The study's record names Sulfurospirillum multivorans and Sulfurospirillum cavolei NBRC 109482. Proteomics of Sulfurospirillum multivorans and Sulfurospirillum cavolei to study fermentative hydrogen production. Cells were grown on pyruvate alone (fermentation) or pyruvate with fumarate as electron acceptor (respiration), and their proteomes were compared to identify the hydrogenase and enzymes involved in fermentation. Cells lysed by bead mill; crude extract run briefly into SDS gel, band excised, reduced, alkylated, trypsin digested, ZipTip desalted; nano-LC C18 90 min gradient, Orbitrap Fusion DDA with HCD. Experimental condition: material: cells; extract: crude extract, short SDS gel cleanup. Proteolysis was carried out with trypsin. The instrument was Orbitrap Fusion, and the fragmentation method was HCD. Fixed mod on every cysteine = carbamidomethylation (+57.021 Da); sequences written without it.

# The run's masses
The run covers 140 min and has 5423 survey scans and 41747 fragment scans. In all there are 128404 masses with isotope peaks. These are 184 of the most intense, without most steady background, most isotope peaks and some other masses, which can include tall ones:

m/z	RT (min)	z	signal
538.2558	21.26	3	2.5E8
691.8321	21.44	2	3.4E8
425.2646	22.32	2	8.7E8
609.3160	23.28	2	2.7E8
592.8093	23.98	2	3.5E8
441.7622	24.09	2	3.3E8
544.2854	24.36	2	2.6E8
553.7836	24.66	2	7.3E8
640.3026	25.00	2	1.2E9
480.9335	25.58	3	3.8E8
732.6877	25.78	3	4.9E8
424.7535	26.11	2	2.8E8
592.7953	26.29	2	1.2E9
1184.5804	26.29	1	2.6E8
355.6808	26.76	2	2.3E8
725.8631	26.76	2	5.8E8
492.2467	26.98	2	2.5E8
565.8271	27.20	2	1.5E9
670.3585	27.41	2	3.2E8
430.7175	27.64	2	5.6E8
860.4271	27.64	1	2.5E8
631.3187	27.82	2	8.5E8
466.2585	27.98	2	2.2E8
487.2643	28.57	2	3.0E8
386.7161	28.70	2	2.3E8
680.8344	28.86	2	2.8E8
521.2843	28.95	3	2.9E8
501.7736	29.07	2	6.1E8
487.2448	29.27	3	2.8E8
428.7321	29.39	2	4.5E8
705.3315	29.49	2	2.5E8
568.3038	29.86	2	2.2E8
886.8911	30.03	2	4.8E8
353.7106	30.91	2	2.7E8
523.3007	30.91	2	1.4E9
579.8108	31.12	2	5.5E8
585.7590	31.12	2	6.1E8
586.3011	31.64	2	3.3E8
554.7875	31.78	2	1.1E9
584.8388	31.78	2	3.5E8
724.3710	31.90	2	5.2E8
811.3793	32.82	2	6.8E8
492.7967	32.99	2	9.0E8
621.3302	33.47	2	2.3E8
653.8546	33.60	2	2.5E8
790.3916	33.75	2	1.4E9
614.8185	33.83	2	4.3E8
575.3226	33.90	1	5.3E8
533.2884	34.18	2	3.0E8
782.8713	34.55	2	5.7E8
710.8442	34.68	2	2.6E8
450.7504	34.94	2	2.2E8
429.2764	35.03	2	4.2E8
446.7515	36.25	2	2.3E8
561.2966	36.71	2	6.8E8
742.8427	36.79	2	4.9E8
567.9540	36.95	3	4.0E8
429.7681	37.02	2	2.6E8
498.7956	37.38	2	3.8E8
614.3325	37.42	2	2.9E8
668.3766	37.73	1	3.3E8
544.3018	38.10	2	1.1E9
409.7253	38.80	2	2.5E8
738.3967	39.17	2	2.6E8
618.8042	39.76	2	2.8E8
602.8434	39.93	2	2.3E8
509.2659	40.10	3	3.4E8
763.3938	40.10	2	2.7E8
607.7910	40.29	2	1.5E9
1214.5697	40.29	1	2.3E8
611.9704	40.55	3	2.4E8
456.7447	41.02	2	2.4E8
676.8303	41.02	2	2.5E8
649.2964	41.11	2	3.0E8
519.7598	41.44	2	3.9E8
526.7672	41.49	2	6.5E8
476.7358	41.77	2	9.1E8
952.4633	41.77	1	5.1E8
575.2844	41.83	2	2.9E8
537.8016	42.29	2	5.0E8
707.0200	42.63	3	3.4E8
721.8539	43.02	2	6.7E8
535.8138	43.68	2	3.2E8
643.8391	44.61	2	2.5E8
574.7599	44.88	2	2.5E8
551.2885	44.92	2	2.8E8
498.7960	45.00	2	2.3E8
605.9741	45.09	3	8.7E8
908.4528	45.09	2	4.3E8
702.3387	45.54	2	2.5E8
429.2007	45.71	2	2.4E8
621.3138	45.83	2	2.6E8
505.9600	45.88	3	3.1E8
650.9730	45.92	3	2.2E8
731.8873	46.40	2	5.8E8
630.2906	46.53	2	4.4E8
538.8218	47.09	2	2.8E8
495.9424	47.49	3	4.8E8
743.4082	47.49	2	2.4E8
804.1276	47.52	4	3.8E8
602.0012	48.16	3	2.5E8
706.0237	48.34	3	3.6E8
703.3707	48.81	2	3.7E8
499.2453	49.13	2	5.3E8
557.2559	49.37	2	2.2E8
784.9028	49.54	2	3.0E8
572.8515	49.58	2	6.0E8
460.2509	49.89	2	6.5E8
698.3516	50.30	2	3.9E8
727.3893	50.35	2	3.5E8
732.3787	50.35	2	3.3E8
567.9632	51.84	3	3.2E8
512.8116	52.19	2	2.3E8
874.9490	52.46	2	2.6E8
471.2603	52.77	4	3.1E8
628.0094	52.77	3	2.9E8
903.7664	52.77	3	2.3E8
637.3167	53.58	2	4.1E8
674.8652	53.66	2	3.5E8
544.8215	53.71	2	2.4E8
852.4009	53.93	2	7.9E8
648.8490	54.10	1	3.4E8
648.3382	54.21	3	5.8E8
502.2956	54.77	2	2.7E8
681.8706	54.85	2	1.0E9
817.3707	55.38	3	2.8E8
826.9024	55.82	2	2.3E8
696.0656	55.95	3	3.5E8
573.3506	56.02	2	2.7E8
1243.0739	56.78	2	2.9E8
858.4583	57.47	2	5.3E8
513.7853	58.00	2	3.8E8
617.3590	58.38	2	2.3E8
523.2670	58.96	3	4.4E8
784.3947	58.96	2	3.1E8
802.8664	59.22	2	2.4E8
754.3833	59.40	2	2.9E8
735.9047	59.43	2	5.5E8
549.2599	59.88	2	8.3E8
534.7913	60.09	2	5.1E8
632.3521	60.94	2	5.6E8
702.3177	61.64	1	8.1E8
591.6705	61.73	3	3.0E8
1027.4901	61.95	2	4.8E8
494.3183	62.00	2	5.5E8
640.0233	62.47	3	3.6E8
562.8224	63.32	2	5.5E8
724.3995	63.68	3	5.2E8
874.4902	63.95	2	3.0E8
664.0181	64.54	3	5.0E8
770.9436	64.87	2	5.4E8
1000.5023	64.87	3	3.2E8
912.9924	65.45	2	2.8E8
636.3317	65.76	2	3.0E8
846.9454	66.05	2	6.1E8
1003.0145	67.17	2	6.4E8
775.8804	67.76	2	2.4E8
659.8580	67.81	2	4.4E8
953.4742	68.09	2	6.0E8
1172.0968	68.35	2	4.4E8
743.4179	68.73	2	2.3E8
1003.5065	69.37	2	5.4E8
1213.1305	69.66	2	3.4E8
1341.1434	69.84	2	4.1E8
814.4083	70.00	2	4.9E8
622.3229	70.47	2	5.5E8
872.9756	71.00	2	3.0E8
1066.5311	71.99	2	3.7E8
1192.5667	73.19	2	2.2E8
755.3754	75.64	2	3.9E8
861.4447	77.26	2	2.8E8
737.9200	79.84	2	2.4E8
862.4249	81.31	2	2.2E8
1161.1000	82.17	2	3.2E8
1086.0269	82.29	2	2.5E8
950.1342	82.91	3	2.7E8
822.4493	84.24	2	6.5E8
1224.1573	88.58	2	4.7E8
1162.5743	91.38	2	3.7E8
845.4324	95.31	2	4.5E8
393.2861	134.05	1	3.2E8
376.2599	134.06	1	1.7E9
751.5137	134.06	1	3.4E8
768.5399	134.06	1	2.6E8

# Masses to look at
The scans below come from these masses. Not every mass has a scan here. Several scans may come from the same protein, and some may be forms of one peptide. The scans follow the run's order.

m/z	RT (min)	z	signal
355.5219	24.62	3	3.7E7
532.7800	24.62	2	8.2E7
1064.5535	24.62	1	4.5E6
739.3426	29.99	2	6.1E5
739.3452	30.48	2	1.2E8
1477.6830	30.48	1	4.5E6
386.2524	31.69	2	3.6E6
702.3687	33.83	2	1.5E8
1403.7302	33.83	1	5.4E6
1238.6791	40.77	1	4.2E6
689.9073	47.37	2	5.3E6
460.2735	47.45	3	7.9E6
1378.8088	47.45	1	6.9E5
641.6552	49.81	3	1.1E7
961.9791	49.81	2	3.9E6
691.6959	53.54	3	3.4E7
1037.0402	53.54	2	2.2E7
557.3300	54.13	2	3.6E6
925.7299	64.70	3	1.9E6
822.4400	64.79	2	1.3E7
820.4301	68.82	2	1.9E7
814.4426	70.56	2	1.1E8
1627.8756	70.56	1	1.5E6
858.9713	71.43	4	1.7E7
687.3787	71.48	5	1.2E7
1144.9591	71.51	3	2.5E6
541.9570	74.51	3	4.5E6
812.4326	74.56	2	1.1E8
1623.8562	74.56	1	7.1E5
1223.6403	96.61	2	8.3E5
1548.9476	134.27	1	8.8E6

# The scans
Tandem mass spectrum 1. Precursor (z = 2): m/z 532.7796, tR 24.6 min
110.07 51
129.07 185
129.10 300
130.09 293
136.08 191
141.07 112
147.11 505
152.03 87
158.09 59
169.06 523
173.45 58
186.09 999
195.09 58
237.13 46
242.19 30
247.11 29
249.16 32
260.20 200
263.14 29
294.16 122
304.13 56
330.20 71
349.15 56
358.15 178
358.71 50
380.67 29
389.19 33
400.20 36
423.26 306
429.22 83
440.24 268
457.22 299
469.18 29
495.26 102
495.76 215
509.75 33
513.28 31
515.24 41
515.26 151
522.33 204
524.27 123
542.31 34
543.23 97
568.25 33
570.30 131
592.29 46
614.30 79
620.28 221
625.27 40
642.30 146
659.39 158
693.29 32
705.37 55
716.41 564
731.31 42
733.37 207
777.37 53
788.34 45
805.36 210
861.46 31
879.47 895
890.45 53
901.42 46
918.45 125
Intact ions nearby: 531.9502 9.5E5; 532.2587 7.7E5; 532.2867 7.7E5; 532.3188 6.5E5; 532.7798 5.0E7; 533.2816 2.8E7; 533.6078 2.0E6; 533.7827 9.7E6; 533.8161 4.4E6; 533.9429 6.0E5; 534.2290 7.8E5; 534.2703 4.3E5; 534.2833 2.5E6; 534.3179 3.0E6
Peak labels: y1 147.11; y2 260.20; y3 423.26; y4 522.33; y5 659.39; y5^2 330.20; y6 716.41; y6^2 358.71; y7 879.47; y7^2 440.24; b2 186.09; b3 349.15; b5 543.23; b6 642.30; b7 805.36; b8 918.45; y1-18 129.10; y1-17 130.09; y2-18 242.19; y8-17^2 495.76; b2-17 169.06; b6-17 625.27; b7-17 788.34; b8-17 901.42; a2 158.09; a5 515.24; a6 614.30; a7 777.37; a8 890.45; precursor-17^2 524.27; int. GH 195.09; int. HV 237.13; int. VY 263.14; int. GHV 294.16; int. YGH 358.15; int. HVY 400.20; int. YGHV 457.22; int. HVYL 513.28; H immonium 110.07; Y immonium 136.08
Proposed sequence: GQYGHVYLK (99%)
From: Elongation factor G (fusA, A0AA86AJA1)

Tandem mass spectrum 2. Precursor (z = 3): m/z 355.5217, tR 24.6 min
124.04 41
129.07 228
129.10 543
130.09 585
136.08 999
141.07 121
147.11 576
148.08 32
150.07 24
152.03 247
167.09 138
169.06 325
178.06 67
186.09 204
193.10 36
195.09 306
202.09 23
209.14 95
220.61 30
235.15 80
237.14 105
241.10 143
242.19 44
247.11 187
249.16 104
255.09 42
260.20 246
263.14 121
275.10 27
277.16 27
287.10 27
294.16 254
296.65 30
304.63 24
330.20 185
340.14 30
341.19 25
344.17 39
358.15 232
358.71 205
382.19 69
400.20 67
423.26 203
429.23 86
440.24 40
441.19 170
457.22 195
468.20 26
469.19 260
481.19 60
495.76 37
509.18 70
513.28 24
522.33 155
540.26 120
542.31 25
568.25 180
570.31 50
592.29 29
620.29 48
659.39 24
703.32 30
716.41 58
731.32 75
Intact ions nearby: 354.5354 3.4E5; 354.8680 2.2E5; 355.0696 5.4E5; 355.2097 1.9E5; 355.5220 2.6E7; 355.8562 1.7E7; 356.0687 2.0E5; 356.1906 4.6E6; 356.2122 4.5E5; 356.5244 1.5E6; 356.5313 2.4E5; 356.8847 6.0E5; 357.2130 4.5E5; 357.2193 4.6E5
The same neutral mass as scan 1, at another charge and at about the same time. Shared peaks include scan 1's y2, y3, y4, y5, y5^2, y6, y6^2 and y7^2.
Peak labels: y1 147.11; y2 260.20; y3 423.26; y4 522.33; y5 659.39; y5^2 330.20; y6 716.41; y6^2 358.71; y7^2 440.24; b2 186.09; y1-18 129.10; y1-17 130.09; y2-18 242.19; y8-17^2 495.76; b2-17 169.06; int. GH-28 167.09; int. GH 195.09; int. HV-28 209.14; int. VY-28 235.15; int. HV 237.14; int. YL-28 249.16; int. VY 263.14; int. YL 277.16; int. GHV 294.16; int. YGH 358.15; int. HVY 400.20; int. YGHV 457.22; int. HVYL 513.28; Y immonium 136.08
Proposed sequence: GQYGHVYLK (99%)
From: Elongation factor G (fusA, A0AA86AJA1)

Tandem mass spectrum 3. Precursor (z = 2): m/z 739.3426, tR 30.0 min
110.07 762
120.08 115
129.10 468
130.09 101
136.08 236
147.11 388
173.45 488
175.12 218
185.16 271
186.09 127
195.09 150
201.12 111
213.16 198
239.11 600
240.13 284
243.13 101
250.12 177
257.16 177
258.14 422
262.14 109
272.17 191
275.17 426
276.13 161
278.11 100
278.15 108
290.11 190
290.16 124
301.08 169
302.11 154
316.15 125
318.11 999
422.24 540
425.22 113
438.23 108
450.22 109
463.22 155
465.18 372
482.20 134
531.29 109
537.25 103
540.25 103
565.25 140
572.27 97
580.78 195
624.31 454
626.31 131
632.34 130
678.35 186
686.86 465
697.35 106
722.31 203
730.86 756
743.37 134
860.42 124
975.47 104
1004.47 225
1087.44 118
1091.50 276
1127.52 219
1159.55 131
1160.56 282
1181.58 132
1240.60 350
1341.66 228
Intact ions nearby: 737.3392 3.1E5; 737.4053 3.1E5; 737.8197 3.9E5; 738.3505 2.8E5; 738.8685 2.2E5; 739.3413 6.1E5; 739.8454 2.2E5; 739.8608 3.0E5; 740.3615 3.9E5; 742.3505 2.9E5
Peak labels: y1 147.11; y5 626.31; y6 697.35; y7 860.42; y9 1004.47; y10 1091.50; b3 258.14; y1-18 129.10; y1-17 130.09; y10-18^2 537.25; b3-18 240.13; Y immonium 136.08
Proposed sequence: GSLESGSYAYNTTK (99%)
From: Elongation factor G (fusA, A0AA86AJA1)

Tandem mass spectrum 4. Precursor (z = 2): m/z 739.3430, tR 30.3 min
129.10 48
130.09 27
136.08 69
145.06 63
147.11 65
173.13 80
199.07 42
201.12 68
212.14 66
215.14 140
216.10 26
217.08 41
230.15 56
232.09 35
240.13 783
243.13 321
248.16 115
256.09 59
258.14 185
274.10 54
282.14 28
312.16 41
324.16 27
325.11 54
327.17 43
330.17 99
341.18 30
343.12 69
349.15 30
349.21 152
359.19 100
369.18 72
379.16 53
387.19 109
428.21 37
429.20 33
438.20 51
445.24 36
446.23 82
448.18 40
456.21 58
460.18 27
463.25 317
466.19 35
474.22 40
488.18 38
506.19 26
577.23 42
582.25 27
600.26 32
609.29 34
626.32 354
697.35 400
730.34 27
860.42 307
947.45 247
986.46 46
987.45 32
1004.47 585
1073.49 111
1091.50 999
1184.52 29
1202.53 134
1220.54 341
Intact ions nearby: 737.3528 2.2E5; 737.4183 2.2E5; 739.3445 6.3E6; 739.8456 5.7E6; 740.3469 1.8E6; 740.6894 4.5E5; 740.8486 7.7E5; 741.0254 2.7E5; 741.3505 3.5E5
Same precursor as scan 3 and at about the same time. Recurring here: that scan's b3, y1, y5, y6, y7, y9 and y10.
Peak labels: y1 147.11; y2 248.16; y3 349.21; y4 463.25; y5 626.32; y6 697.35; y7 860.42; y8 947.45; y9 1004.47; y10 1091.50; y11 1220.54; b2 145.06; b3 258.14; b4 387.19; b5 474.22; y1-18 129.10; y1-17 130.09; y4-18 445.24; y4-17 446.23; y5-17 609.29; y9-18 986.46; y9-17 987.45; y10-18 1073.49; y11-18 1202.53; b3-18 240.13; b4-18 369.18; b5-18 456.21; b7-18 600.26; a3 230.15; a4 359.19; precursor-18^2 730.34; int. SL-28 173.13; int. ES-18 199.07; int. SL 201.12; int. LE-28 215.14; int. NT 216.10; int. ES 217.08; int. SGS 232.09; int. LE 243.13; int. ESG-18 256.09; int. ESG 274.10; int. SLE-18 312.16; int. SLE 330.17; int. AYN 349.15; int. YNT 379.16; Y immonium 136.08
Proposed sequence: GSLESGSYAYNTTK (99%)
From: Elongation factor G (fusA, A0AA86AJA1)

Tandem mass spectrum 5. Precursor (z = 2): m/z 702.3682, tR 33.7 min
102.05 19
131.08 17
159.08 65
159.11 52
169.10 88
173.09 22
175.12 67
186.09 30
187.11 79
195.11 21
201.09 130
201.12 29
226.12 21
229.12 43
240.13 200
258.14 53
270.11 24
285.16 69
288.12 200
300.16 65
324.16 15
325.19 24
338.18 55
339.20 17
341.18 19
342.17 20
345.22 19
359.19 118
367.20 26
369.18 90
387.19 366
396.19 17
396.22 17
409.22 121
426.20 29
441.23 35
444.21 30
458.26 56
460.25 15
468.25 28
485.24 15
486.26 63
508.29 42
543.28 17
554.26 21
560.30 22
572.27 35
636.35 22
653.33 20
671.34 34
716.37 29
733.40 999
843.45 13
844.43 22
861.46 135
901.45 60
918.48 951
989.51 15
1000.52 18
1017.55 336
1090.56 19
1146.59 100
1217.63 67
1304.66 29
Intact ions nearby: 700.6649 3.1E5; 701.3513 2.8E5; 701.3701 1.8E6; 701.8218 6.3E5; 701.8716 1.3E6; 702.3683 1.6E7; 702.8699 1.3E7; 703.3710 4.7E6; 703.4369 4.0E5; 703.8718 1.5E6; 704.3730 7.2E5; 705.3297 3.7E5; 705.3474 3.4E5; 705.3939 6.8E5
Peak labels: y1 175.12; y2 338.18; y3 409.22; y4 508.29; y5 636.35; y6 733.40; y6^2 367.20; y7 861.46; y8 918.48; y9 1017.55; y10 1146.59; y11 1217.63; y12 1304.66; b2 187.11; b3 258.14; b4 387.19; b5 486.26; b6 543.28; b7 671.34; y6-17 716.37; y7-17 844.43; y8-17 901.45; y9-17 1000.52; b2-18 169.10; b3-18 240.13; b4-18 369.18; b5-18 468.25; b7-18 653.33; a2 159.11; a4 359.19; a5 458.26; int. SA-28 131.08; int. SA 159.08; int. AE-28 173.09; int. GQ 186.09; int. AE 201.09; int. EV-28 201.12; int. QP 226.12; int. EV 229.12; int. SAE-18 270.11; int. VGQ 285.16; int. SAE 288.12; int. AEV 300.16; int. PQV 325.19; int. PQVA 396.22
Proposed sequence: VSAEVGQPQVAYR (99%)
From: Elongation factor G (fusA, A0AA86AJA1)

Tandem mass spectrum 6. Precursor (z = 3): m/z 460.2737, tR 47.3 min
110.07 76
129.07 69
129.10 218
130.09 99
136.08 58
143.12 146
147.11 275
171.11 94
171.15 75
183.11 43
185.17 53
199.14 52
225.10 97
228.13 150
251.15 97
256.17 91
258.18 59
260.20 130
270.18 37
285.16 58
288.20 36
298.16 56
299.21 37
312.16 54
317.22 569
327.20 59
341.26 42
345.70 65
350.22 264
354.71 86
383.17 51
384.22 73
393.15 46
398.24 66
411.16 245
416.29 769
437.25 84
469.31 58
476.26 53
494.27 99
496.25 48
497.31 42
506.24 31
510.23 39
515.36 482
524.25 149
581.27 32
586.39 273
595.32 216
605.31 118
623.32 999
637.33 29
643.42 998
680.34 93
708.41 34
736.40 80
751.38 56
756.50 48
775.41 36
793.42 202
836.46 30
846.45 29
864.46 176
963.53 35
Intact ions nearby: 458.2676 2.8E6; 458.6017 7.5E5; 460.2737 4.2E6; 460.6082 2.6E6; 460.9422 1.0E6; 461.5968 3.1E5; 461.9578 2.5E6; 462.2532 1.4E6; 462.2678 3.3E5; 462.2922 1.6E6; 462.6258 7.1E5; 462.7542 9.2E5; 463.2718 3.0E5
Peak labels: y1 147.11; y2 260.20; y3 317.22; y4 416.29; y5 515.36; y5^2 258.18; y6 586.39; y7 643.42; y8 756.50; b3 350.22; b4 437.25; b5 494.27; b6 623.32; b6^2 312.16; b7 736.40; b8 793.42; b9 864.46; b10 963.53; y1-18 129.10; y1-17 130.09; y3-18 299.21; b5-18 476.26; b6-18 605.31; b8-18 775.41; b9-18 846.45; a2 185.17; a6 595.32; a7 708.41; a9 836.46; int. GA 129.07; int. IG-28 143.12; int. IG 171.11; int. VV-28 171.15; int. VV 199.14; int. HS 225.10; int. GAV 228.13; int. LH 251.15; int. VVG 256.17; int. AVV 270.18; int. GAVV 327.20; int. HSGE 411.16; H immonium 110.07
Proposed sequence: VLHSGEIGAVVGLK (99%)
From: Elongation factor G (fusA, A0AA86AJA1)

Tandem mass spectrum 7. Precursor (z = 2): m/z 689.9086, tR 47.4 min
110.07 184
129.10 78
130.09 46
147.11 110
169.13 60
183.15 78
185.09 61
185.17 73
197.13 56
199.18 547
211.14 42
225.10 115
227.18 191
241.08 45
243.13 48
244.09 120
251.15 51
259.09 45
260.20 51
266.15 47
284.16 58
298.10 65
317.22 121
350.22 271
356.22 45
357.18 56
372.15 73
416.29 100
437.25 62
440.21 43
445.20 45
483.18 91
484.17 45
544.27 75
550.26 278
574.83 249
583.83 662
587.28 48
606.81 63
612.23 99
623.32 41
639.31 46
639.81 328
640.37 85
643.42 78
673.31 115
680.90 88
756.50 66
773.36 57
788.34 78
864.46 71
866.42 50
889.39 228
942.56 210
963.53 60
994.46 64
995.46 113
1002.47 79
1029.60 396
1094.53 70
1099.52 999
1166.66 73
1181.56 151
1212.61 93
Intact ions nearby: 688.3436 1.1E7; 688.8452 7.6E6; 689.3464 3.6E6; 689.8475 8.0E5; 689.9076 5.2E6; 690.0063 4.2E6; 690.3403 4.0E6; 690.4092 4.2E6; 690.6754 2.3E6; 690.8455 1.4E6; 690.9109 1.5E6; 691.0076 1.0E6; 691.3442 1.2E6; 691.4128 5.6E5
The same neutral mass as scan 6, in a different charge state and at about the same time. The peaks in common include that scan's b9, b10, y1, y2, y3, y4, y7 and y8.
Peak labels: y1 147.11; y2 260.20; y3 317.22; y4 416.29; y7 643.42; y8 756.50; y10 942.56; y11 1029.60; y12 1166.66; y12^2 583.83; y13^2 640.37; b3 350.22; b4 437.25; b6 623.32; b9 864.46; b10 963.53; y1-18 129.10; y1-17 130.09; y12-18^2 574.83; a2 185.17; precursor-18^2 680.90; int. GEIG 357.18; H immonium 110.07
Proposed sequence: VLHSGEIGAVVGLK (99%)
From: Elongation factor G (fusA, A0AA86AJA1)

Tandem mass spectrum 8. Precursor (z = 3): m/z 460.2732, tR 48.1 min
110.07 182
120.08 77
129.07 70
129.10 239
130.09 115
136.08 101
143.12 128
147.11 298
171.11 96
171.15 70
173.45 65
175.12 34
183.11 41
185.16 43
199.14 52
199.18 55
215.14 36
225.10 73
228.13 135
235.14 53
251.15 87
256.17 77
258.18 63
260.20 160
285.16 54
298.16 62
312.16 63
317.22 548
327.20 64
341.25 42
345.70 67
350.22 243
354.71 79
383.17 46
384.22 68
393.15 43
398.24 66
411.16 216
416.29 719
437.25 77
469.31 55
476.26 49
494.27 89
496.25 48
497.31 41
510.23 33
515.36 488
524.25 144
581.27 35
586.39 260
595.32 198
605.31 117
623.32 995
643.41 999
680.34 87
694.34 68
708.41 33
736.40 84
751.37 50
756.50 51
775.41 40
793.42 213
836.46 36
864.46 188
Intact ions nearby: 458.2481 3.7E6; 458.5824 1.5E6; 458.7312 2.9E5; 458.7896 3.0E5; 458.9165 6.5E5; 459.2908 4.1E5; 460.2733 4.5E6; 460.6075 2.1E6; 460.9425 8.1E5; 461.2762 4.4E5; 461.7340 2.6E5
The same precursor as scan 6. The peaks in common include scan 6's y2, y3, y4, y5, y5^2, y6, y7 and y8.
Peak labels: y1 147.11; y2 260.20; y3 317.22; y4 416.29; y5 515.36; y5^2 258.18; y6 586.39; y7 643.41; y8 756.50; b3 350.22; b4 437.25; b5 494.27; b6 623.32; b6^2 312.16; b7 736.40; b8 793.42; b9 864.46; y1-18 129.10; y1-17 130.09; b5-18 476.26; b6-18 605.31; b8-18 775.41; a2 185.16; a6 595.32; a7 708.41; a9 836.46; int. GA 129.07; int. IG-28 143.12; int. IG 171.11; int. VV-28 171.15; int. VV 199.14; int. HS 225.10; int. GAV 228.13; int. LH 251.15; int. VVG 256.17; int. GAVV 327.20; int. HSGE 411.16; H immonium 110.07
Proposed sequence: VLHSGEIGAVVGLK (99%)
From: Elongation factor G (fusA, A0AA86AJA1)

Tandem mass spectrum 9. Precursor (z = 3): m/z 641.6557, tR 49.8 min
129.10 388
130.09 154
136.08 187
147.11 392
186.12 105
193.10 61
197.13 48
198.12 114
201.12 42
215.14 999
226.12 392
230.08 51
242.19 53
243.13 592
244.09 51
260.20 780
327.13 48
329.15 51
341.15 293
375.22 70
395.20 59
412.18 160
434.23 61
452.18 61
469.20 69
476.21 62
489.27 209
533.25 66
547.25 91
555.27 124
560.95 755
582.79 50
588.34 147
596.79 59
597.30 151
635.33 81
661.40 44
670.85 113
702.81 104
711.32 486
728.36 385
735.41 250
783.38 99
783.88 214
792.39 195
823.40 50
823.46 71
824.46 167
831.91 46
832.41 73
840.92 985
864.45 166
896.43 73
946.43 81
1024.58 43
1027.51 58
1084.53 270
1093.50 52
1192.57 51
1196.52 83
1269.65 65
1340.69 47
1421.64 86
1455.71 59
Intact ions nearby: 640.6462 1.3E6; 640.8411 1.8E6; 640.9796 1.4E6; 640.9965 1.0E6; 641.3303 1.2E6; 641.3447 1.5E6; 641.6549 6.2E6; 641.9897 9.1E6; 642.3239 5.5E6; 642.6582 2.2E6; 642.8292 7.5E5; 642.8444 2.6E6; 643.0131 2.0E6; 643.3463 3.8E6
Peak labels: y1 147.11; y2 260.20; y3 375.22; y4 489.27; y5 588.34; y6 735.41; y7 864.45; y8 1027.51; y9 1084.53; y11 1269.65; y11^2 635.33; y12 1340.69; y12^2 670.85; y13 1455.71; y13^2 728.36; y14^2 792.39; y15^2 840.92; y15^3 560.95; b2 243.13; y1-18 129.10; y1-17 130.09; y2-18 242.19; y14-18^2 783.38; y14-17^2 783.88; y15-18^2 831.91; y15-17^2 832.41; a2 215.14; int. GK 186.12; int. PQ-28 198.12; int. PQ 226.12; int. ND 230.08; int. QD 244.09; int. VND 329.15; int. PQD 341.15; int. PQDA 412.18; int. PQDAG 469.20; int. FVND 476.21; int. PQDAGK 597.30; Y immonium 136.08
Proposed sequence: IEPQDAGKGYEFVNDIK (99%)
From: Elongation factor G (fusA, A0AA86AJA1)

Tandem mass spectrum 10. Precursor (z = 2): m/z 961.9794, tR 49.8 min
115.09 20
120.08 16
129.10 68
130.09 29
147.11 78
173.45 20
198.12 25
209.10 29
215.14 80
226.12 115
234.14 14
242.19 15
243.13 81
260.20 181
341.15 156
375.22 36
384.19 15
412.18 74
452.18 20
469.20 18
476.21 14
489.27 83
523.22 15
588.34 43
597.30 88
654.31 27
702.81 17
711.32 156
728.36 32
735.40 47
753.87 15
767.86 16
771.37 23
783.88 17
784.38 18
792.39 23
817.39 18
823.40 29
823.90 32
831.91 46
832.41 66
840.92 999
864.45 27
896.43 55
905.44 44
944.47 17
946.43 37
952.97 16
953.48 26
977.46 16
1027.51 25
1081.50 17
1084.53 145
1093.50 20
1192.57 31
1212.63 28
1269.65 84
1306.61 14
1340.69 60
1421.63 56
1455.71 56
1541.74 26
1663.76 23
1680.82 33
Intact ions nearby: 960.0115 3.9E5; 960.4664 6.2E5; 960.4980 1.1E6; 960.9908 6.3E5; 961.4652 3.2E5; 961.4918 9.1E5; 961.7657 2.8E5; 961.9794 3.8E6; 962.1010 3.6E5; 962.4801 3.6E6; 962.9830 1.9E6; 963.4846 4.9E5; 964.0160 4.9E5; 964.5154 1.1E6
Same neutral mass as scan 9, in a different charge state and at about the same time. Recurring here: scan 9's y8, y9, y11, y12, y13, y13^2, y14^2 and y15^2.
Peak labels: y1 147.11; y2 260.20; y3 375.22; y4 489.27; y5 588.34; y6 735.40; y7 864.45; y8 1027.51; y9 1084.53; y10 1212.63; y11 1269.65; y12 1340.69; y13 1455.71; y13^2 728.36; y14^2 792.39; y15 1680.82; y15^2 840.92; y16^2 905.44; b2 243.13; b6 654.31; b15 1663.76; y1-18 129.10; y1-17 130.09; y2-18 242.19; y14-17^2 783.88; y15-18^2 831.91; a2 215.14; precursor-18^2 952.97; int. PQ-28 198.12; int. PQ 226.12; int. PQD 341.15; int. PQDA 412.18; int. PQDAG 469.20; int. FVND 476.21; int. PQDAGK 597.30; F immonium 120.08; y14-17^2 M+1 784.38; y15-18^2 M+1 832.41; precursor-18^2 M+1 953.48
Proposed sequence: IEPQDAGKGYEFVNDIK (99%)
From: Elongation factor G (fusA, A0AA86AJA1)

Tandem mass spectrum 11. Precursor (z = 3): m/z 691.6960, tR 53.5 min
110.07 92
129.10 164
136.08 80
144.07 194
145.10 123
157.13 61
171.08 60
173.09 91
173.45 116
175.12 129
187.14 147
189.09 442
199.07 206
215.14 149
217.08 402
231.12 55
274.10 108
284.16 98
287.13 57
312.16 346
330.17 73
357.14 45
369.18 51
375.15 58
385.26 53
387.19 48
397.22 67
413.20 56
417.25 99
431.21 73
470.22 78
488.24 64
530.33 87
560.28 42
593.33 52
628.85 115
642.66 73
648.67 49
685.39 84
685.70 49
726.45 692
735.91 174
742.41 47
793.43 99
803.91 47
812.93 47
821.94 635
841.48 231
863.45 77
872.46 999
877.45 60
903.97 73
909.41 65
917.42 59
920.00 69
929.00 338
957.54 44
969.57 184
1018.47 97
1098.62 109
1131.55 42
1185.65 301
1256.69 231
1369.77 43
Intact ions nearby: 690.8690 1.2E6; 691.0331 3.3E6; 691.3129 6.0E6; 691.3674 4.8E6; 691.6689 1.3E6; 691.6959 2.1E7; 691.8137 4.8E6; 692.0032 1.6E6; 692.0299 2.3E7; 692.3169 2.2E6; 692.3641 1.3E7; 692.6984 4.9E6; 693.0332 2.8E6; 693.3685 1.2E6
Peak labels: y1 175.12; y3 417.25; y4 530.33; y6 726.45; y7 841.48; y8 969.57; y9 1098.62; y10 1185.65; y10^2 593.33; y11 1256.69; y11^2 628.85; y12 1369.77; y12^2 685.39; y13^2 735.91; y14^2 793.43; y15^2 821.94; y16^2 872.46; y17^2 929.00; b2 217.08; b3 330.17; b4 431.21; b5 488.24; y2-17 287.13; y15-18^2 812.93; y16-18^2 863.45; y17-18^2 920.00; b2-18 199.07; b3-18 312.16; b4-18 413.20; b5-18 470.22; a2 189.09; precursor-18^3 685.70; int. TL-28 187.14; int. TL 215.14; int. TGD 274.10; int. TGDT 375.15; int. LTGD 387.19
Proposed sequence: DTLTGDTLASEKDPVILER (99%)
From: Elongation factor G (fusA, A0AA86AJA1)

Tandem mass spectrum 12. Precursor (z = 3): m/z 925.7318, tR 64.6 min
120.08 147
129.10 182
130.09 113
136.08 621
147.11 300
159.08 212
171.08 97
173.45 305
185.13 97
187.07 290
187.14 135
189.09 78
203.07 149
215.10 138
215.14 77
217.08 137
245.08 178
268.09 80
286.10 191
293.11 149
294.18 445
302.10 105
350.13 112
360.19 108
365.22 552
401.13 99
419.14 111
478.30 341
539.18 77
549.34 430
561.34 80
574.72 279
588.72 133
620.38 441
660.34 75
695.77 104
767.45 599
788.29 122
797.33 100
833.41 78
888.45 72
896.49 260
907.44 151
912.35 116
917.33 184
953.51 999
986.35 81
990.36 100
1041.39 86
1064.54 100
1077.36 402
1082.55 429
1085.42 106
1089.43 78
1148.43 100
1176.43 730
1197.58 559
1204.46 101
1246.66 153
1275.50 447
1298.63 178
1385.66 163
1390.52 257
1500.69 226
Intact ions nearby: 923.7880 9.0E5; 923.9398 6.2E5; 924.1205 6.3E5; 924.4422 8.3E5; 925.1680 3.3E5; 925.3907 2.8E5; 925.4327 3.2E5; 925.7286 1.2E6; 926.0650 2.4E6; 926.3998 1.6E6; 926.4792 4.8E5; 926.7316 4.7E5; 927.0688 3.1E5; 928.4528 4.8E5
Peak labels: y1 147.11; y2 294.18; y3 365.22; y4 478.30; y5 549.34; y6 620.38; y7 767.45; y8 896.49; y9 953.51; y10 1082.55; y11 1197.58; y12 1298.63; y13 1385.66; y14 1500.69; b2 187.07; b3 350.13; b7 788.29; b8 917.33; b9 1077.36; b9^2 539.18; b10 1176.43; b10^2 588.72; b11 1275.50; b12 1390.52; b12^2 695.77; y1-18 129.10; y1-17 130.09; y10-18 1064.54; a2 159.08; a10 1148.43; int. ST-18 171.08; int. AL 185.13; int. ST 189.09; int. DS 203.07; int. VD 215.10; int. TD 217.08; int. ED 245.08; int. EY 293.11; int. EDG 302.10; int. DSTD 419.14; F immonium 120.08; Y immonium 136.08
Proposed sequence: GEYEDGHECVVDSTDEGEFAALAFK (99%)
From: Elongation factor G (fusA, A0AA86AJA1)

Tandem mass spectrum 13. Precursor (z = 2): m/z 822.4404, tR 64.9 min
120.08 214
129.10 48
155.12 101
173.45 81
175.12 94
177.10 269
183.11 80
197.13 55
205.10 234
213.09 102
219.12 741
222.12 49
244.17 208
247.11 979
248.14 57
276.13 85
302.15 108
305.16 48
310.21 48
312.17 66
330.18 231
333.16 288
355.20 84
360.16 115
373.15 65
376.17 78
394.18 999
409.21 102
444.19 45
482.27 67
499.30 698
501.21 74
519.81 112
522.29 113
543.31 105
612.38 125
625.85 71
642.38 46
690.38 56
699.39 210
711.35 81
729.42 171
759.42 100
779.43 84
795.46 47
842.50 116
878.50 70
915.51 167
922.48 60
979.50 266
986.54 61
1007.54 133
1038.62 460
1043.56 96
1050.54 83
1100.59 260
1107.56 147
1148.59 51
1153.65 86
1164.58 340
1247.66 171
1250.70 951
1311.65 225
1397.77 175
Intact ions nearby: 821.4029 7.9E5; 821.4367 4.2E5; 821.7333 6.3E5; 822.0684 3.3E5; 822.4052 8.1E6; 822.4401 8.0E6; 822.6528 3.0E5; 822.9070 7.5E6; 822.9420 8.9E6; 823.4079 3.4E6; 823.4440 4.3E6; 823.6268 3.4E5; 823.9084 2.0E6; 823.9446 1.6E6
Peak labels: y2 244.17; y5 543.31; y6 642.38; y7 729.42; y8 842.50; y10 1038.62; y10^2 519.81; y11 1153.65; y12 1250.70; y12^2 625.85; y13 1397.77; y13^2 699.39; b2 247.11; b3 394.18; y1-18 129.10; y3-18 355.20; y13-18^2 690.38; b2-64 183.11; b3-64 330.18; b3-18 376.17; a2 219.12; int. PV 197.13; int. PD 213.09; int. PVI 310.21; int. FPD 360.16; int. PDPV 409.21; int. PDPVI 522.29; F immonium 120.08
Proposed sequence: M[Oxidation]VFPDPVISVAVEPK (99%)
From: Elongation factor G (fusA, A0AA86AJA1)
Probably co-isolated: GFQFGGAGYM[Oxidation]IPNIR/2 at m/z 822.40, with y1 175.12; b2 205.10; b3 333.16; y4 499.30; y5 612.38; y6 759.42; y7 922.48; y8 979.50; y9 1050.54; y10 1107.56; y11 1164.58; y12 1311.65

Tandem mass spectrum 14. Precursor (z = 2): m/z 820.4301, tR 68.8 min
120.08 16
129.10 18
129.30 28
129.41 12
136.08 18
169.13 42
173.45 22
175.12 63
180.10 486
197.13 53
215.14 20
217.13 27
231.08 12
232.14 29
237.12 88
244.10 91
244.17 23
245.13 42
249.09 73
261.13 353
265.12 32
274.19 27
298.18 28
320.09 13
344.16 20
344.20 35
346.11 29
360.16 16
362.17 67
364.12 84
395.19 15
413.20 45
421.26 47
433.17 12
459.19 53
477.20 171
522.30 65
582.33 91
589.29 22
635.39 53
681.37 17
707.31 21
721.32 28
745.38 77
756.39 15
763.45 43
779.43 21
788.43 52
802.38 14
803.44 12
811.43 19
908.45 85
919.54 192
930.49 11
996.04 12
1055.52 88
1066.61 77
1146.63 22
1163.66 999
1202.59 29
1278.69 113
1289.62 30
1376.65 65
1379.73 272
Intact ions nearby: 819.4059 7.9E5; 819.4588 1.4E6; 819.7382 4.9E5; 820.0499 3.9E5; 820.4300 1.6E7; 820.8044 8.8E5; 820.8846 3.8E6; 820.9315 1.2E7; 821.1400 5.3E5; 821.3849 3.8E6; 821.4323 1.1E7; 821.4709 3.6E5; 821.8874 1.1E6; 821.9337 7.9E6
Peak labels: y1 175.12; y2 274.19; y3 421.26; y4 522.30; y5 635.39; y6 763.45; y8 919.54; y9 1066.61; y10 1163.66; y10^2 582.33; y11 1278.69; y12 1379.73; b2 261.13; b3 362.17; b4 477.20; b6 721.32; y7-17 803.44; y10-17 1146.63; y12-18^2 681.37; b2-64 197.13; b3-64 298.18; b3-18 344.16; b4-64 413.20; b4-18 459.19; b7-64 756.39; b7-18 802.38; b11-17 1202.59; precursor-64^2 788.43; precursor-18^2 811.43; int. LT 215.14; int. PF-28 217.13; int. M[Oxidation]T-18 231.08; int. PF 245.13; int. M[Oxidation]T 249.09; int. PFV 344.20; int. M[Oxidation]TD-18 346.11; int. DPF 360.16; int. M[Oxidation]TD 364.12; F immonium 120.08
Proposed sequence: IM[Oxidation]TDPFVGQLTFVR (99%)
From: Elongation factor G (fusA, A0AA86AJA1)
Probably co-isolated: TYSSFFYGVELDGR/2 at m/z 820.88, with y2 232.14; b2 265.12; y5 589.29; y7 745.38; y8 908.45; y9 1055.52; y11 1289.62; y12 1376.65

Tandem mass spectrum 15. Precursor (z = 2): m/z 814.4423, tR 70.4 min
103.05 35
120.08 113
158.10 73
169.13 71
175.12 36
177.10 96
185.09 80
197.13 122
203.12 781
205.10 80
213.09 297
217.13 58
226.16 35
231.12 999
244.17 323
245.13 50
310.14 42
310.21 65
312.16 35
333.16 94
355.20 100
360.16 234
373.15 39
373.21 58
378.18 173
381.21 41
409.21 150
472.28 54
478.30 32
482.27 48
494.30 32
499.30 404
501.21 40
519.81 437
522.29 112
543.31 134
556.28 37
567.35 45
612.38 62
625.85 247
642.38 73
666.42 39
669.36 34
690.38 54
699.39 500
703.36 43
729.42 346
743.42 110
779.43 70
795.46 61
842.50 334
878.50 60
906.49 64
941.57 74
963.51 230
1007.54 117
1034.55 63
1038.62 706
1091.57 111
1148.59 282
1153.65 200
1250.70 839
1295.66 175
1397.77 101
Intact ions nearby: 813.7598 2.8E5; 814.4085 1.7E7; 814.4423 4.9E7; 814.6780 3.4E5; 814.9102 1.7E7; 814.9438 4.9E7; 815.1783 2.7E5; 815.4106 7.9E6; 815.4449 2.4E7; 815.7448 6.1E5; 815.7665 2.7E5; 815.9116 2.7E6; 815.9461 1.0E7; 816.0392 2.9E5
Against scan 13, the neutral mass is about 16.00 Da lighter. Recurring here: that scan's y8, y10, y10^2, y11, y12, y12^2, y13 and y13^2. Moved by the same mass: scan 13's b2 to 231.12, b3 to 378.18.
Peak labels: y2 244.17; y3 373.21; y4 472.28; y5 543.31; y6 642.38; y7 729.42; y8 842.50; y9 941.57; y10 1038.62; y10^2 519.81; y11 1153.65; y12 1250.70; y12^2 625.85; y13 1397.77; y13^2 699.39; b2 231.12; b3 378.18; y2-18 226.16; y3-18 355.20; y13-18^2 690.38; a2 203.12; int. PV-28 169.13; int. PD-28 185.09; int. PV 197.13; int. PD 213.09; int. FP-28 217.13; int. FP 245.13; int. PDP 310.14; int. PVI 310.21; int. DPV 312.16; int. FPD 360.16; int. PDPV 409.21; int. PDPVI 522.29; int. PVISVA 567.35; F immonium 120.08
Proposed sequence: MVFPDPVISVAVEPK (99%)
From: Elongation factor G (fusA, A0AA86AJA1)
Probably co-isolated: GFQFGGAGYMIPNIR/2 at m/z 814.41, with y1 175.12; b2 205.10; b3 333.16; y4 499.30; y5 612.38; y6 743.42; y7 906.49; y8 963.51; y9 1034.55; y10 1091.57; y11 1148.59; y12 1295.66

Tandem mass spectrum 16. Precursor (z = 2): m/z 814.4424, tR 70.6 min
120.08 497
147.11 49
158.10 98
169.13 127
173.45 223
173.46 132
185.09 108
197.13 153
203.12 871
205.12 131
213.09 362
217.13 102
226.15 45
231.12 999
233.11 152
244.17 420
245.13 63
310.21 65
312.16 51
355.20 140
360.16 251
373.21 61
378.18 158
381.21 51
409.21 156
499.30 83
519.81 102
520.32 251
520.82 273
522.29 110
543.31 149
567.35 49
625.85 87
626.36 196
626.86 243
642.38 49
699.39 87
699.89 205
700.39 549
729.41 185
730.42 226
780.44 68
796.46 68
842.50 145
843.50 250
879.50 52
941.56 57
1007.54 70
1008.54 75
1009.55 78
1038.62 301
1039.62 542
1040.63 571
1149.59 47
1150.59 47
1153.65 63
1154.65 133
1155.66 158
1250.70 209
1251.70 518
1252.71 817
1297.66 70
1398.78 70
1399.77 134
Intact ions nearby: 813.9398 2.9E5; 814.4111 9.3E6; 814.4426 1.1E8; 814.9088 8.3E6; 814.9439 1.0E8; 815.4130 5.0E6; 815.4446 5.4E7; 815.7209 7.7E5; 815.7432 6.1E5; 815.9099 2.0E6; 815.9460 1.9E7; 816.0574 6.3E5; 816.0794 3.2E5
The same precursor as scan 15 and at about the same time. Shared peaks include scan 15's y8, y9, y10, y10^2, y11, y12, y12^2 and y13^2.
Peak labels: y1 147.11; y2 244.17; y3 373.21; y5 543.31; y6 642.38; y7 729.41; y8 842.50; y9 941.56; y10 1038.62; y10^2 519.81; y11 1153.65; y12 1250.70; y12^2 625.85; y13^2 699.39; b2 231.12; b3 378.18; y2-18 226.15; y3-18 355.20; a2 203.12; int. PVI 310.21; int. DPV 312.16; int. FPD 360.16; int. PDPV 409.21; int. PDPVI 522.29; int. PVISVA 567.35; F immonium 120.08
Proposed sequence: MVFPDPVISVAVEPK (99%)
From: Elongation factor G (fusA, A0AA86AJA1)

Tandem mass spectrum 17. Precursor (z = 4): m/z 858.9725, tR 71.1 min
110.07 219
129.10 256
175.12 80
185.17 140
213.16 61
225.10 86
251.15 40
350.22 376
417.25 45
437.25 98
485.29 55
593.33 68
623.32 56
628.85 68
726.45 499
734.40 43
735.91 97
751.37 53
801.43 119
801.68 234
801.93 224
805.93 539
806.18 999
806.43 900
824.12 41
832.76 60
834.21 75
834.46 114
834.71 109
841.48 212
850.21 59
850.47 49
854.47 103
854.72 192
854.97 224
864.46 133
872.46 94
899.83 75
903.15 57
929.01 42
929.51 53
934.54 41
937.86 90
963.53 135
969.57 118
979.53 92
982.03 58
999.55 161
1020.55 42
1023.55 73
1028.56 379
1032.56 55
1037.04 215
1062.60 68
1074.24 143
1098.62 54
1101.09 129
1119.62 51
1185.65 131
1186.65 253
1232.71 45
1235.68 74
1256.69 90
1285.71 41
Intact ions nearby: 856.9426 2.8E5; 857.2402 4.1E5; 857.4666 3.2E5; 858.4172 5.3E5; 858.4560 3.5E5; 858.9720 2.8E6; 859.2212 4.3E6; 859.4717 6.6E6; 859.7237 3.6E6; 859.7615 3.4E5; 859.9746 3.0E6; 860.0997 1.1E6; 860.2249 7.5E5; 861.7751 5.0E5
Relative to scan 11, the neutral mass is about 1359.79 Da heavier. Recurring here: scan 11's y9, y10, y10^2, y11, y11^2, y13^2, y16^2 and y17^2.
Peak labels: y1 175.12; y3 417.25; y6 726.45; y7 841.48; y8 969.57; y8^2 485.29; y9 1098.62; y10 1185.65; y10^2 593.33; y11 1256.69; y11^2 628.85; y13^2 735.91; y16^2 872.46; y17^2 929.01; y18^2 979.53; y19^2 1037.04; y20^2 1101.09; y20^3 734.40; y23^2 1235.68; y23^3 824.12; y26^3 899.83; y29^3 999.55; y30^3 1028.56; y31^3 1074.24; y31^4 805.93; y32^4 834.21; b2 213.16; b3 350.22; b4 437.25; b6 623.32; b9 864.46; b10 963.53; b11 1062.60; b12 1119.62; b13 1232.71; b20^2 982.03; b21^2 1032.56; b27^3 903.15; b21-18^2 1023.55; a2 185.17; precursor-18^4 854.47; precursor-17^4 854.72; int. HS 225.10; int. LH 251.15; H immonium 110.07; y31^4 M+1 806.18; y31^4 M+2 806.43; y32^4 M+1 834.46; y32^4 M+2 834.71; precursor-17^4 M+1 854.97; y17^2 M+1 929.51
Proposed sequence: VLHSGEIGAVVGLKDTLTGDTLASEKDPVILER (99%)
From: Elongation factor G (fusA, A0AA86AJA1)

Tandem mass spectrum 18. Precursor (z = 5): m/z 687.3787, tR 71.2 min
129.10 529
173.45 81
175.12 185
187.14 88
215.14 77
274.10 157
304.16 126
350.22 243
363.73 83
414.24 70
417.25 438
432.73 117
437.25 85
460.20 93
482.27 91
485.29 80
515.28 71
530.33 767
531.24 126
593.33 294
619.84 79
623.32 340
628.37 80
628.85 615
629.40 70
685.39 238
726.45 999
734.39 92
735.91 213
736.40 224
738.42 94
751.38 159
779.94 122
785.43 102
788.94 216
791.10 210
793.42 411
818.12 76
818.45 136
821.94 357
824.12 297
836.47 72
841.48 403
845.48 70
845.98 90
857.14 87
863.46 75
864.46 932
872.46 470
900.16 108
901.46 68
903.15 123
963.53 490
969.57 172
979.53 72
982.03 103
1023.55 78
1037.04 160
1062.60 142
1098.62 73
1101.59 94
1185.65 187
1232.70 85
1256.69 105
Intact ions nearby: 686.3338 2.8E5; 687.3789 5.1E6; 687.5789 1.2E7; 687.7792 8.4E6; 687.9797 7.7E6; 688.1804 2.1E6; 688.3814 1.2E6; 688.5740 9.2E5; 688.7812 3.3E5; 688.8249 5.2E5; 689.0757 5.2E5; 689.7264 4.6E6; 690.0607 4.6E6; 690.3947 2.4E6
Same neutral mass as scan 17, in a different charge state and at about the same time. Shared peaks include that scan's y11, y11^2, y13^2, y16^2, y18^2, y19^2, y20^3 and y23^3.
Peak labels: y1 175.12; y2 304.16; y3 417.25; y4 530.33; y5 629.40; y6 726.45; y6^2 363.73; y7 841.48; y8 969.57; y8^2 485.29; y9 1098.62; y10 1185.65; y10^2 593.33; y11 1256.69; y11^2 628.85; y12^2 685.39; y13^2 735.91; y15^2 821.94; y16^2 872.46; y18^2 979.53; y19^2 1037.04; y20^3 734.39; y22^3 791.10; y23^3 824.12; y24^3 857.14; b3 350.22; b4 437.25; b6 623.32; b7 736.40; b8 793.42; b9 864.46; b9^2 432.73; b10 963.53; b10^2 482.27; b11 1062.60; b13 1232.70; b15^2 738.42; b16^2 788.94; b17^2 845.48; b20^2 982.03; b27^3 903.15; y11-18^2 619.84; y16-18^2 863.46; b16-18^2 779.94; b21-18^2 1023.55; a9 836.47; int. TL-28 187.14; int. TL 215.14; int. SGE 274.10; int. GLKD 414.24; int. SEKD 460.20; b17^2 M+1 845.98
Proposed sequence: VLHSGEIGAVVGLKDTLTGDTLASEKDPVILER (99%)
From: Elongation factor G (fusA, A0AA86AJA1)

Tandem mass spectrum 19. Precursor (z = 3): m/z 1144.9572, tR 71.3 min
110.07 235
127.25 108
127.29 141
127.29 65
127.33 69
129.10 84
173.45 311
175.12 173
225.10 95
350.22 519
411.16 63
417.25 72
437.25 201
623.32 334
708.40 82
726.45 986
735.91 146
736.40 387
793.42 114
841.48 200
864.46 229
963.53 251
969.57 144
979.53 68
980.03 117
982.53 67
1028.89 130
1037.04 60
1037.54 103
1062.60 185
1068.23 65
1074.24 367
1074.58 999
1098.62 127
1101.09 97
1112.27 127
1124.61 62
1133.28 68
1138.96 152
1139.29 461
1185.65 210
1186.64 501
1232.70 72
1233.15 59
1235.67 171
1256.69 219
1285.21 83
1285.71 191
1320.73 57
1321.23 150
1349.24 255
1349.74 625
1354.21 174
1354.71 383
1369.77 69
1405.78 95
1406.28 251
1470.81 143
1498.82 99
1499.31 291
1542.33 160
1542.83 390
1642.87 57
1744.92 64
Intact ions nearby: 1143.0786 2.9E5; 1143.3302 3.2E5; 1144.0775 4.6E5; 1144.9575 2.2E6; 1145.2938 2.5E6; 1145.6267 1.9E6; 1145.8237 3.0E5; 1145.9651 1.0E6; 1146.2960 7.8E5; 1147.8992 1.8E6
The same neutral mass as scan 18, at another charge and at about the same time. Shared peaks include that scan's y7, y8, y9, y10, y11, y13^2, y18^2 and y19^2.
Peak labels: y1 175.12; y3 417.25; y6 726.45; y7 841.48; y8 969.57; y9 1098.62; y10 1185.65; y11 1256.69; y12 1369.77; y13 1470.81; y13^2 735.91; y15 1642.87; y18^2 979.53; y19^2 1037.04; y20^2 1101.09; y23^2 1235.67; y24^2 1285.21; y25^2 1320.73; y26^2 1349.24; y27^2 1405.78; y29^2 1498.82; y30^2 1542.33; y31^3 1074.24; b3 350.22; b4 437.25; b6 623.32; b7 736.40; b8 793.42; b9 864.46; b10 963.53; b11 1062.60; b13 1232.70; b23^2 1124.61; b27^2 1354.21; a7 708.40; precursor-18^3 1138.96; precursor-17^3 1139.29; int. HS 225.10; int. HSGE 411.16; H immonium 110.07; y18^2 M+1 980.03; y19^2 M+1 1037.54; y31^3 M+1 1074.58; y24^2 M+1 1285.71; y25^2 M+1 1321.23; y26^2 M+1 1349.74; b27^2 M+1 1354.71; y27^2 M+1 1406.28; y29^2 M+1 1499.31; y30^2 M+1 1542.83
Proposed sequence: VLHSGEIGAVVGLKDTLTGDTLASEKDPVILER (99%)
From: Elongation factor G (fusA, A0AA86AJA1)

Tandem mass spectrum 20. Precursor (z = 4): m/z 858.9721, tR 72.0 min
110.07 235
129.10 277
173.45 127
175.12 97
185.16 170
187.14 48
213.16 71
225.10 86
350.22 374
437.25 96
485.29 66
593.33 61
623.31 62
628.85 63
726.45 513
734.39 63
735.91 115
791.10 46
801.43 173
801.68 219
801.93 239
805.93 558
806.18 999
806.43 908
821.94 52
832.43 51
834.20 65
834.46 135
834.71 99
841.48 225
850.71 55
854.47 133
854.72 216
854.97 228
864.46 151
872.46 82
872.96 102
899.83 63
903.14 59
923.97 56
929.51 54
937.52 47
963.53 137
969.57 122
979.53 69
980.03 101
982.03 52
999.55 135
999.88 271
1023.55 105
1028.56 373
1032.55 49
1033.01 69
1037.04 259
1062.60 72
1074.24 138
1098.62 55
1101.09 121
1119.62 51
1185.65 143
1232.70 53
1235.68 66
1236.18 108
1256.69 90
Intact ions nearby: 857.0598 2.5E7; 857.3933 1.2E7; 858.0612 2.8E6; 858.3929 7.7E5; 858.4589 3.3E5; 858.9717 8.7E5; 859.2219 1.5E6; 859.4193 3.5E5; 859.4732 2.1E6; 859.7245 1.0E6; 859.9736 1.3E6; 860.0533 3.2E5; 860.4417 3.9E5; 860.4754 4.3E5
The same precursor as scan 17. Recurring here: that scan's y20^3, y23^2, y26^3, y29^3, y30^3, y31^3, y31^4 and y32^4.
Peak labels: y1 175.12; y6 726.45; y7 841.48; y8 969.57; y8^2 485.29; y9 1098.62; y10 1185.65; y10^2 593.33; y11 1256.69; y11^2 628.85; y13^2 735.91; y15^2 821.94; y16^2 872.46; y18^2 979.53; y19^2 1037.04; y20^2 1101.09; y20^3 734.39; y22^3 791.10; y23^2 1235.68; y26^3 899.83; y27^3 937.52; y29^3 999.55; y30^3 1028.56; y31^3 1074.24; y31^4 805.93; y32^4 834.20; b2 213.16; b3 350.22; b4 437.25; b6 623.31; b9 864.46; b10 963.53; b11 1062.60; b12 1119.62; b13 1232.70; b20^2 982.03; b21^2 1032.55; b27^3 903.14; b21-18^2 1023.55; a2 185.16; precursor-18^4 854.47; precursor-17^4 854.72; int. HS 225.10; H immonium 110.07; y31^4 M+1 806.18; y31^4 M+2 806.43; y32^4 M+1 834.46; y32^4 M+2 834.71; precursor-17^4 M+1 854.97; y16^2 M+1 872.96; y18^2 M+1 980.03; y29^3 M+1 999.88; y23^2 M+1 1236.18
Proposed sequence: VLHSGEIGAVVGLKDTLTGDTLASEKDPVILER (99%)
From: Elongation factor G (fusA, A0AA86AJA1)

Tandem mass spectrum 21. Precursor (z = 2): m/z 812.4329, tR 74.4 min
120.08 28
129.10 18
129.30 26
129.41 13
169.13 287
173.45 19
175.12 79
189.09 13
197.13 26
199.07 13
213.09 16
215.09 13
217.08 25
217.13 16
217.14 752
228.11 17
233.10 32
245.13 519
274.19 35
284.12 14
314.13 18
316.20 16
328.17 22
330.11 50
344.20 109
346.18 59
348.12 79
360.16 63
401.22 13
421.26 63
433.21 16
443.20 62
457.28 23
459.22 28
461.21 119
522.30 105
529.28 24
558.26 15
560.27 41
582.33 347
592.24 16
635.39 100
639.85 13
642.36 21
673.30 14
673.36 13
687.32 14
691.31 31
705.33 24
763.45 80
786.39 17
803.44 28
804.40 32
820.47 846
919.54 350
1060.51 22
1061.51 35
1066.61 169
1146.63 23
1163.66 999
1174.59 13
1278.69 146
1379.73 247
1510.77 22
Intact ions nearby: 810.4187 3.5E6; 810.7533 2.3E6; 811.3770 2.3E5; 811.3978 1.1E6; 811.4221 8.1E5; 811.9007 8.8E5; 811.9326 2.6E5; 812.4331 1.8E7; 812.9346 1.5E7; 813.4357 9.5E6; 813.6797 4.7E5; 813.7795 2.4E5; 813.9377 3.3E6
Against scan 14, the neutral mass is about 15.99 Da lighter. The peaks in common include scan 14's y5, y6, y8, y9, y10, y10^2, y11 and y12. Moved by the same mass: scan 14's b2 to 245.13, b3 to 346.18, b4 to 461.21, b6 to 705.33.
Peak labels: y1 175.12; y2 274.19; y3 421.26; y4 522.30; y5 635.39; y6 763.45; y7 820.47; y8 919.54; y9 1066.61; y10 1163.66; y10^2 582.33; y11 1278.69; y11^2 639.85; y12 1379.73; y13 1510.77; b2 245.13; b3 346.18; b4 461.21; b5 558.26; b6 705.33; b7 804.40; y10-17 1146.63; b3-18 328.17; b4-18 443.20; b6-18 687.32; b7-18 786.39; a2 217.14; a4 433.21; int. TD-28 189.09; int. TD-18 199.07; int. DP 213.09; int. MT-18 215.09; int. TD 217.08; int. MT 233.10; int. TDP 314.13; int. MTD-18 330.11; int. PFV 344.20; int. MTD 348.12; int. DPF 360.16; int. PFVG 401.22; int. DPFV 459.22; int. PFVGQ 529.28; int. PFVGQL 642.36; F immonium 120.08
Proposed sequence: IMTDPFVGQLTFVR (99%)
From: Elongation factor G (fusA, A0AA86AJA1)

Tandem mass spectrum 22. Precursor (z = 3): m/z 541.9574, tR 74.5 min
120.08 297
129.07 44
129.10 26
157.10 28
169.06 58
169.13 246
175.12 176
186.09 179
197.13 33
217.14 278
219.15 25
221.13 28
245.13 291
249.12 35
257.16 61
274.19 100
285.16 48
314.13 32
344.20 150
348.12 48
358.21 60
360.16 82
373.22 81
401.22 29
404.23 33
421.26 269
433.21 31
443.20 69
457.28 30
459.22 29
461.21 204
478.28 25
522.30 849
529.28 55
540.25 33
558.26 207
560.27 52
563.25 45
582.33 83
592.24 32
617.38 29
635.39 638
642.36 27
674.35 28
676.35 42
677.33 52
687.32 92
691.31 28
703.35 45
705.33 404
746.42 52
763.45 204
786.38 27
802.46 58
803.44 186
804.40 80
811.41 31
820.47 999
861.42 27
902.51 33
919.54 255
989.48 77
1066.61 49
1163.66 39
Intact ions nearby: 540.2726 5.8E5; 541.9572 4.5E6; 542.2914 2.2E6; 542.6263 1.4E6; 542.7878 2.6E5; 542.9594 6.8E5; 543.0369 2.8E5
The same neutral mass as scan 21, in a different charge state and at about the same time. The peaks in common include scan 21's y4, y5, y6, y7, y8, y9, y10 and y10^2.
Peak labels: y1 175.12; y2 274.19; y3 421.26; y4 522.30; y5 635.39; y6 763.45; y7 820.47; y8 919.54; y9 1066.61; y10 1163.66; y10^2 582.33; b2 245.13; b4 461.21; b5 558.26; b6 705.33; b7 804.40; b8 861.42; b9 989.48; y2-17 257.16; y3-17 404.23; y5-18 617.38; y6-17 746.42; y6-18^2 373.22; y7-18 802.46; y7-17 803.44; y8-17 902.51; b4-18 443.20; b5-18 540.25; b6-18 687.32; b7-18 786.38; a2 217.14; a4 433.21; a6 677.33; int. VG-28 129.10; int. VG 157.10; int. GQ 186.09; int. TF-28 221.13; int. TF 249.12; int. VGQ 285.16; int. TDP 314.13; int. PFV 344.20; int. MTD 348.12; int. DPF 360.16; int. PFVG 401.22; int. DPFV 459.22; int. PFVGQ 529.28; int. PFVGQL 642.36; F immonium 120.08
Proposed sequence: IMTDPFVGQLTFVR (99%)
From: Elongation factor G (fusA, A0AA86AJA1)

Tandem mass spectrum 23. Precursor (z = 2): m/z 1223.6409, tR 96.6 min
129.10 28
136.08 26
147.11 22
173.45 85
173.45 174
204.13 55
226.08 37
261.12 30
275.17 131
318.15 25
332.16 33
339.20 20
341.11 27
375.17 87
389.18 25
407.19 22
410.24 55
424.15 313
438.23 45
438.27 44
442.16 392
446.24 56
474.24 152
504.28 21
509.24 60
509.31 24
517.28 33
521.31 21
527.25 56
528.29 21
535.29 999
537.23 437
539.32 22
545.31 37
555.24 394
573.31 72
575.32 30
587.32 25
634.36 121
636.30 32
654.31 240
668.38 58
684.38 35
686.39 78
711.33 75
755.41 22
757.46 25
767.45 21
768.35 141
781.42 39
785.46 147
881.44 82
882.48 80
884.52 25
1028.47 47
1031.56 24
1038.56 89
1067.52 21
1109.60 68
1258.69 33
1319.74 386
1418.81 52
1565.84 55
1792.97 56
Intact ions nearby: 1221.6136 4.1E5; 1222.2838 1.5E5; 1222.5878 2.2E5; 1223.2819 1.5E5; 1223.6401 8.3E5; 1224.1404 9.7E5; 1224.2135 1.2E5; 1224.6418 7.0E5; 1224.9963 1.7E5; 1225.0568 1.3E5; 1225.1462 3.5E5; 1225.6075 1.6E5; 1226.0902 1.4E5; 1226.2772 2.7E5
Peak labels: nothing assigned
Proposed sequence: no confident match

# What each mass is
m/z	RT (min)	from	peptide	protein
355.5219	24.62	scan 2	GQYGHVYLK	fusA
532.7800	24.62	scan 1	GQYGHVYLK	fusA
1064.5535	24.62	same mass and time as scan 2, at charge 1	GQYGHVYLK	fusA
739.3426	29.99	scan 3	GSLESGSYAYNTTK	fusA
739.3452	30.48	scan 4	GSLESGSYAYNTTK	fusA
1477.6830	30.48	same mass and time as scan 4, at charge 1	GSLESGSYAYNTTK	fusA
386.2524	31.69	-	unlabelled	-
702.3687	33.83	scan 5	VSAEVGQPQVAYR	fusA
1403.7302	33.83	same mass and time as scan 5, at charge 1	VSAEVGQPQVAYR	fusA
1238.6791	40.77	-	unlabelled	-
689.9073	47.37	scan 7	VLHSGEIGAVVGLK	fusA
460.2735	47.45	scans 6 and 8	VLHSGEIGAVVGLK	fusA
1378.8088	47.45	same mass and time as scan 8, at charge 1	VLHSGEIGAVVGLK	fusA
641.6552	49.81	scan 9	IEPQDAGKGYEFVNDIK	fusA
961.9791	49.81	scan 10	IEPQDAGKGYEFVNDIK	fusA
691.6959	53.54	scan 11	DTLTGDTLASEKDPVILER	fusA
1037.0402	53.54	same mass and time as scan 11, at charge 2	DTLTGDTLASEKDPVILER	fusA
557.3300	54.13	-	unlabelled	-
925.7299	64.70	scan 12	GEYEDGHECVVDSTDEGEFAALAFK	fusA
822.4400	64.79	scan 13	M[Oxidation]VFPDPVISVAVEPK	fusA
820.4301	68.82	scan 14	IM[Oxidation]TDPFVGQLTFVR	fusA
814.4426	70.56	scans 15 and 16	MVFPDPVISVAVEPK	fusA
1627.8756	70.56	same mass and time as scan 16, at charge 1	MVFPDPVISVAVEPK	fusA
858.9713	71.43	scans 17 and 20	VLHSGEIGAVVGLKDTLTGDTLASEKDPVILER	fusA
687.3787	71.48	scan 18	VLHSGEIGAVVGLKDTLTGDTLASEKDPVILER	fusA
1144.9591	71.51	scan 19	VLHSGEIGAVVGLKDTLTGDTLASEKDPVILER	fusA
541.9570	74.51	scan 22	IMTDPFVGQLTFVR	fusA
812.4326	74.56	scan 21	IMTDPFVGQLTFVR	fusA
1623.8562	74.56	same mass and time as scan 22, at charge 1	IMTDPFVGQLTFVR	fusA
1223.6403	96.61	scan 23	unlabelled	-
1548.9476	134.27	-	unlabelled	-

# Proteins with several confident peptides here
- Scans 1, 2, 3, 4, 5, 6, 7, 8, 9, 10, 11, 12, 13, 14, 15, 16, 17, 18, 19, 20, 21 and 22: 10 peptides of Elongation factor G (fusA, A0AA86AJA1). These scans cover residues 291-329, 333-346, 368-415, 471-483 and 504-529 of its 692 residues.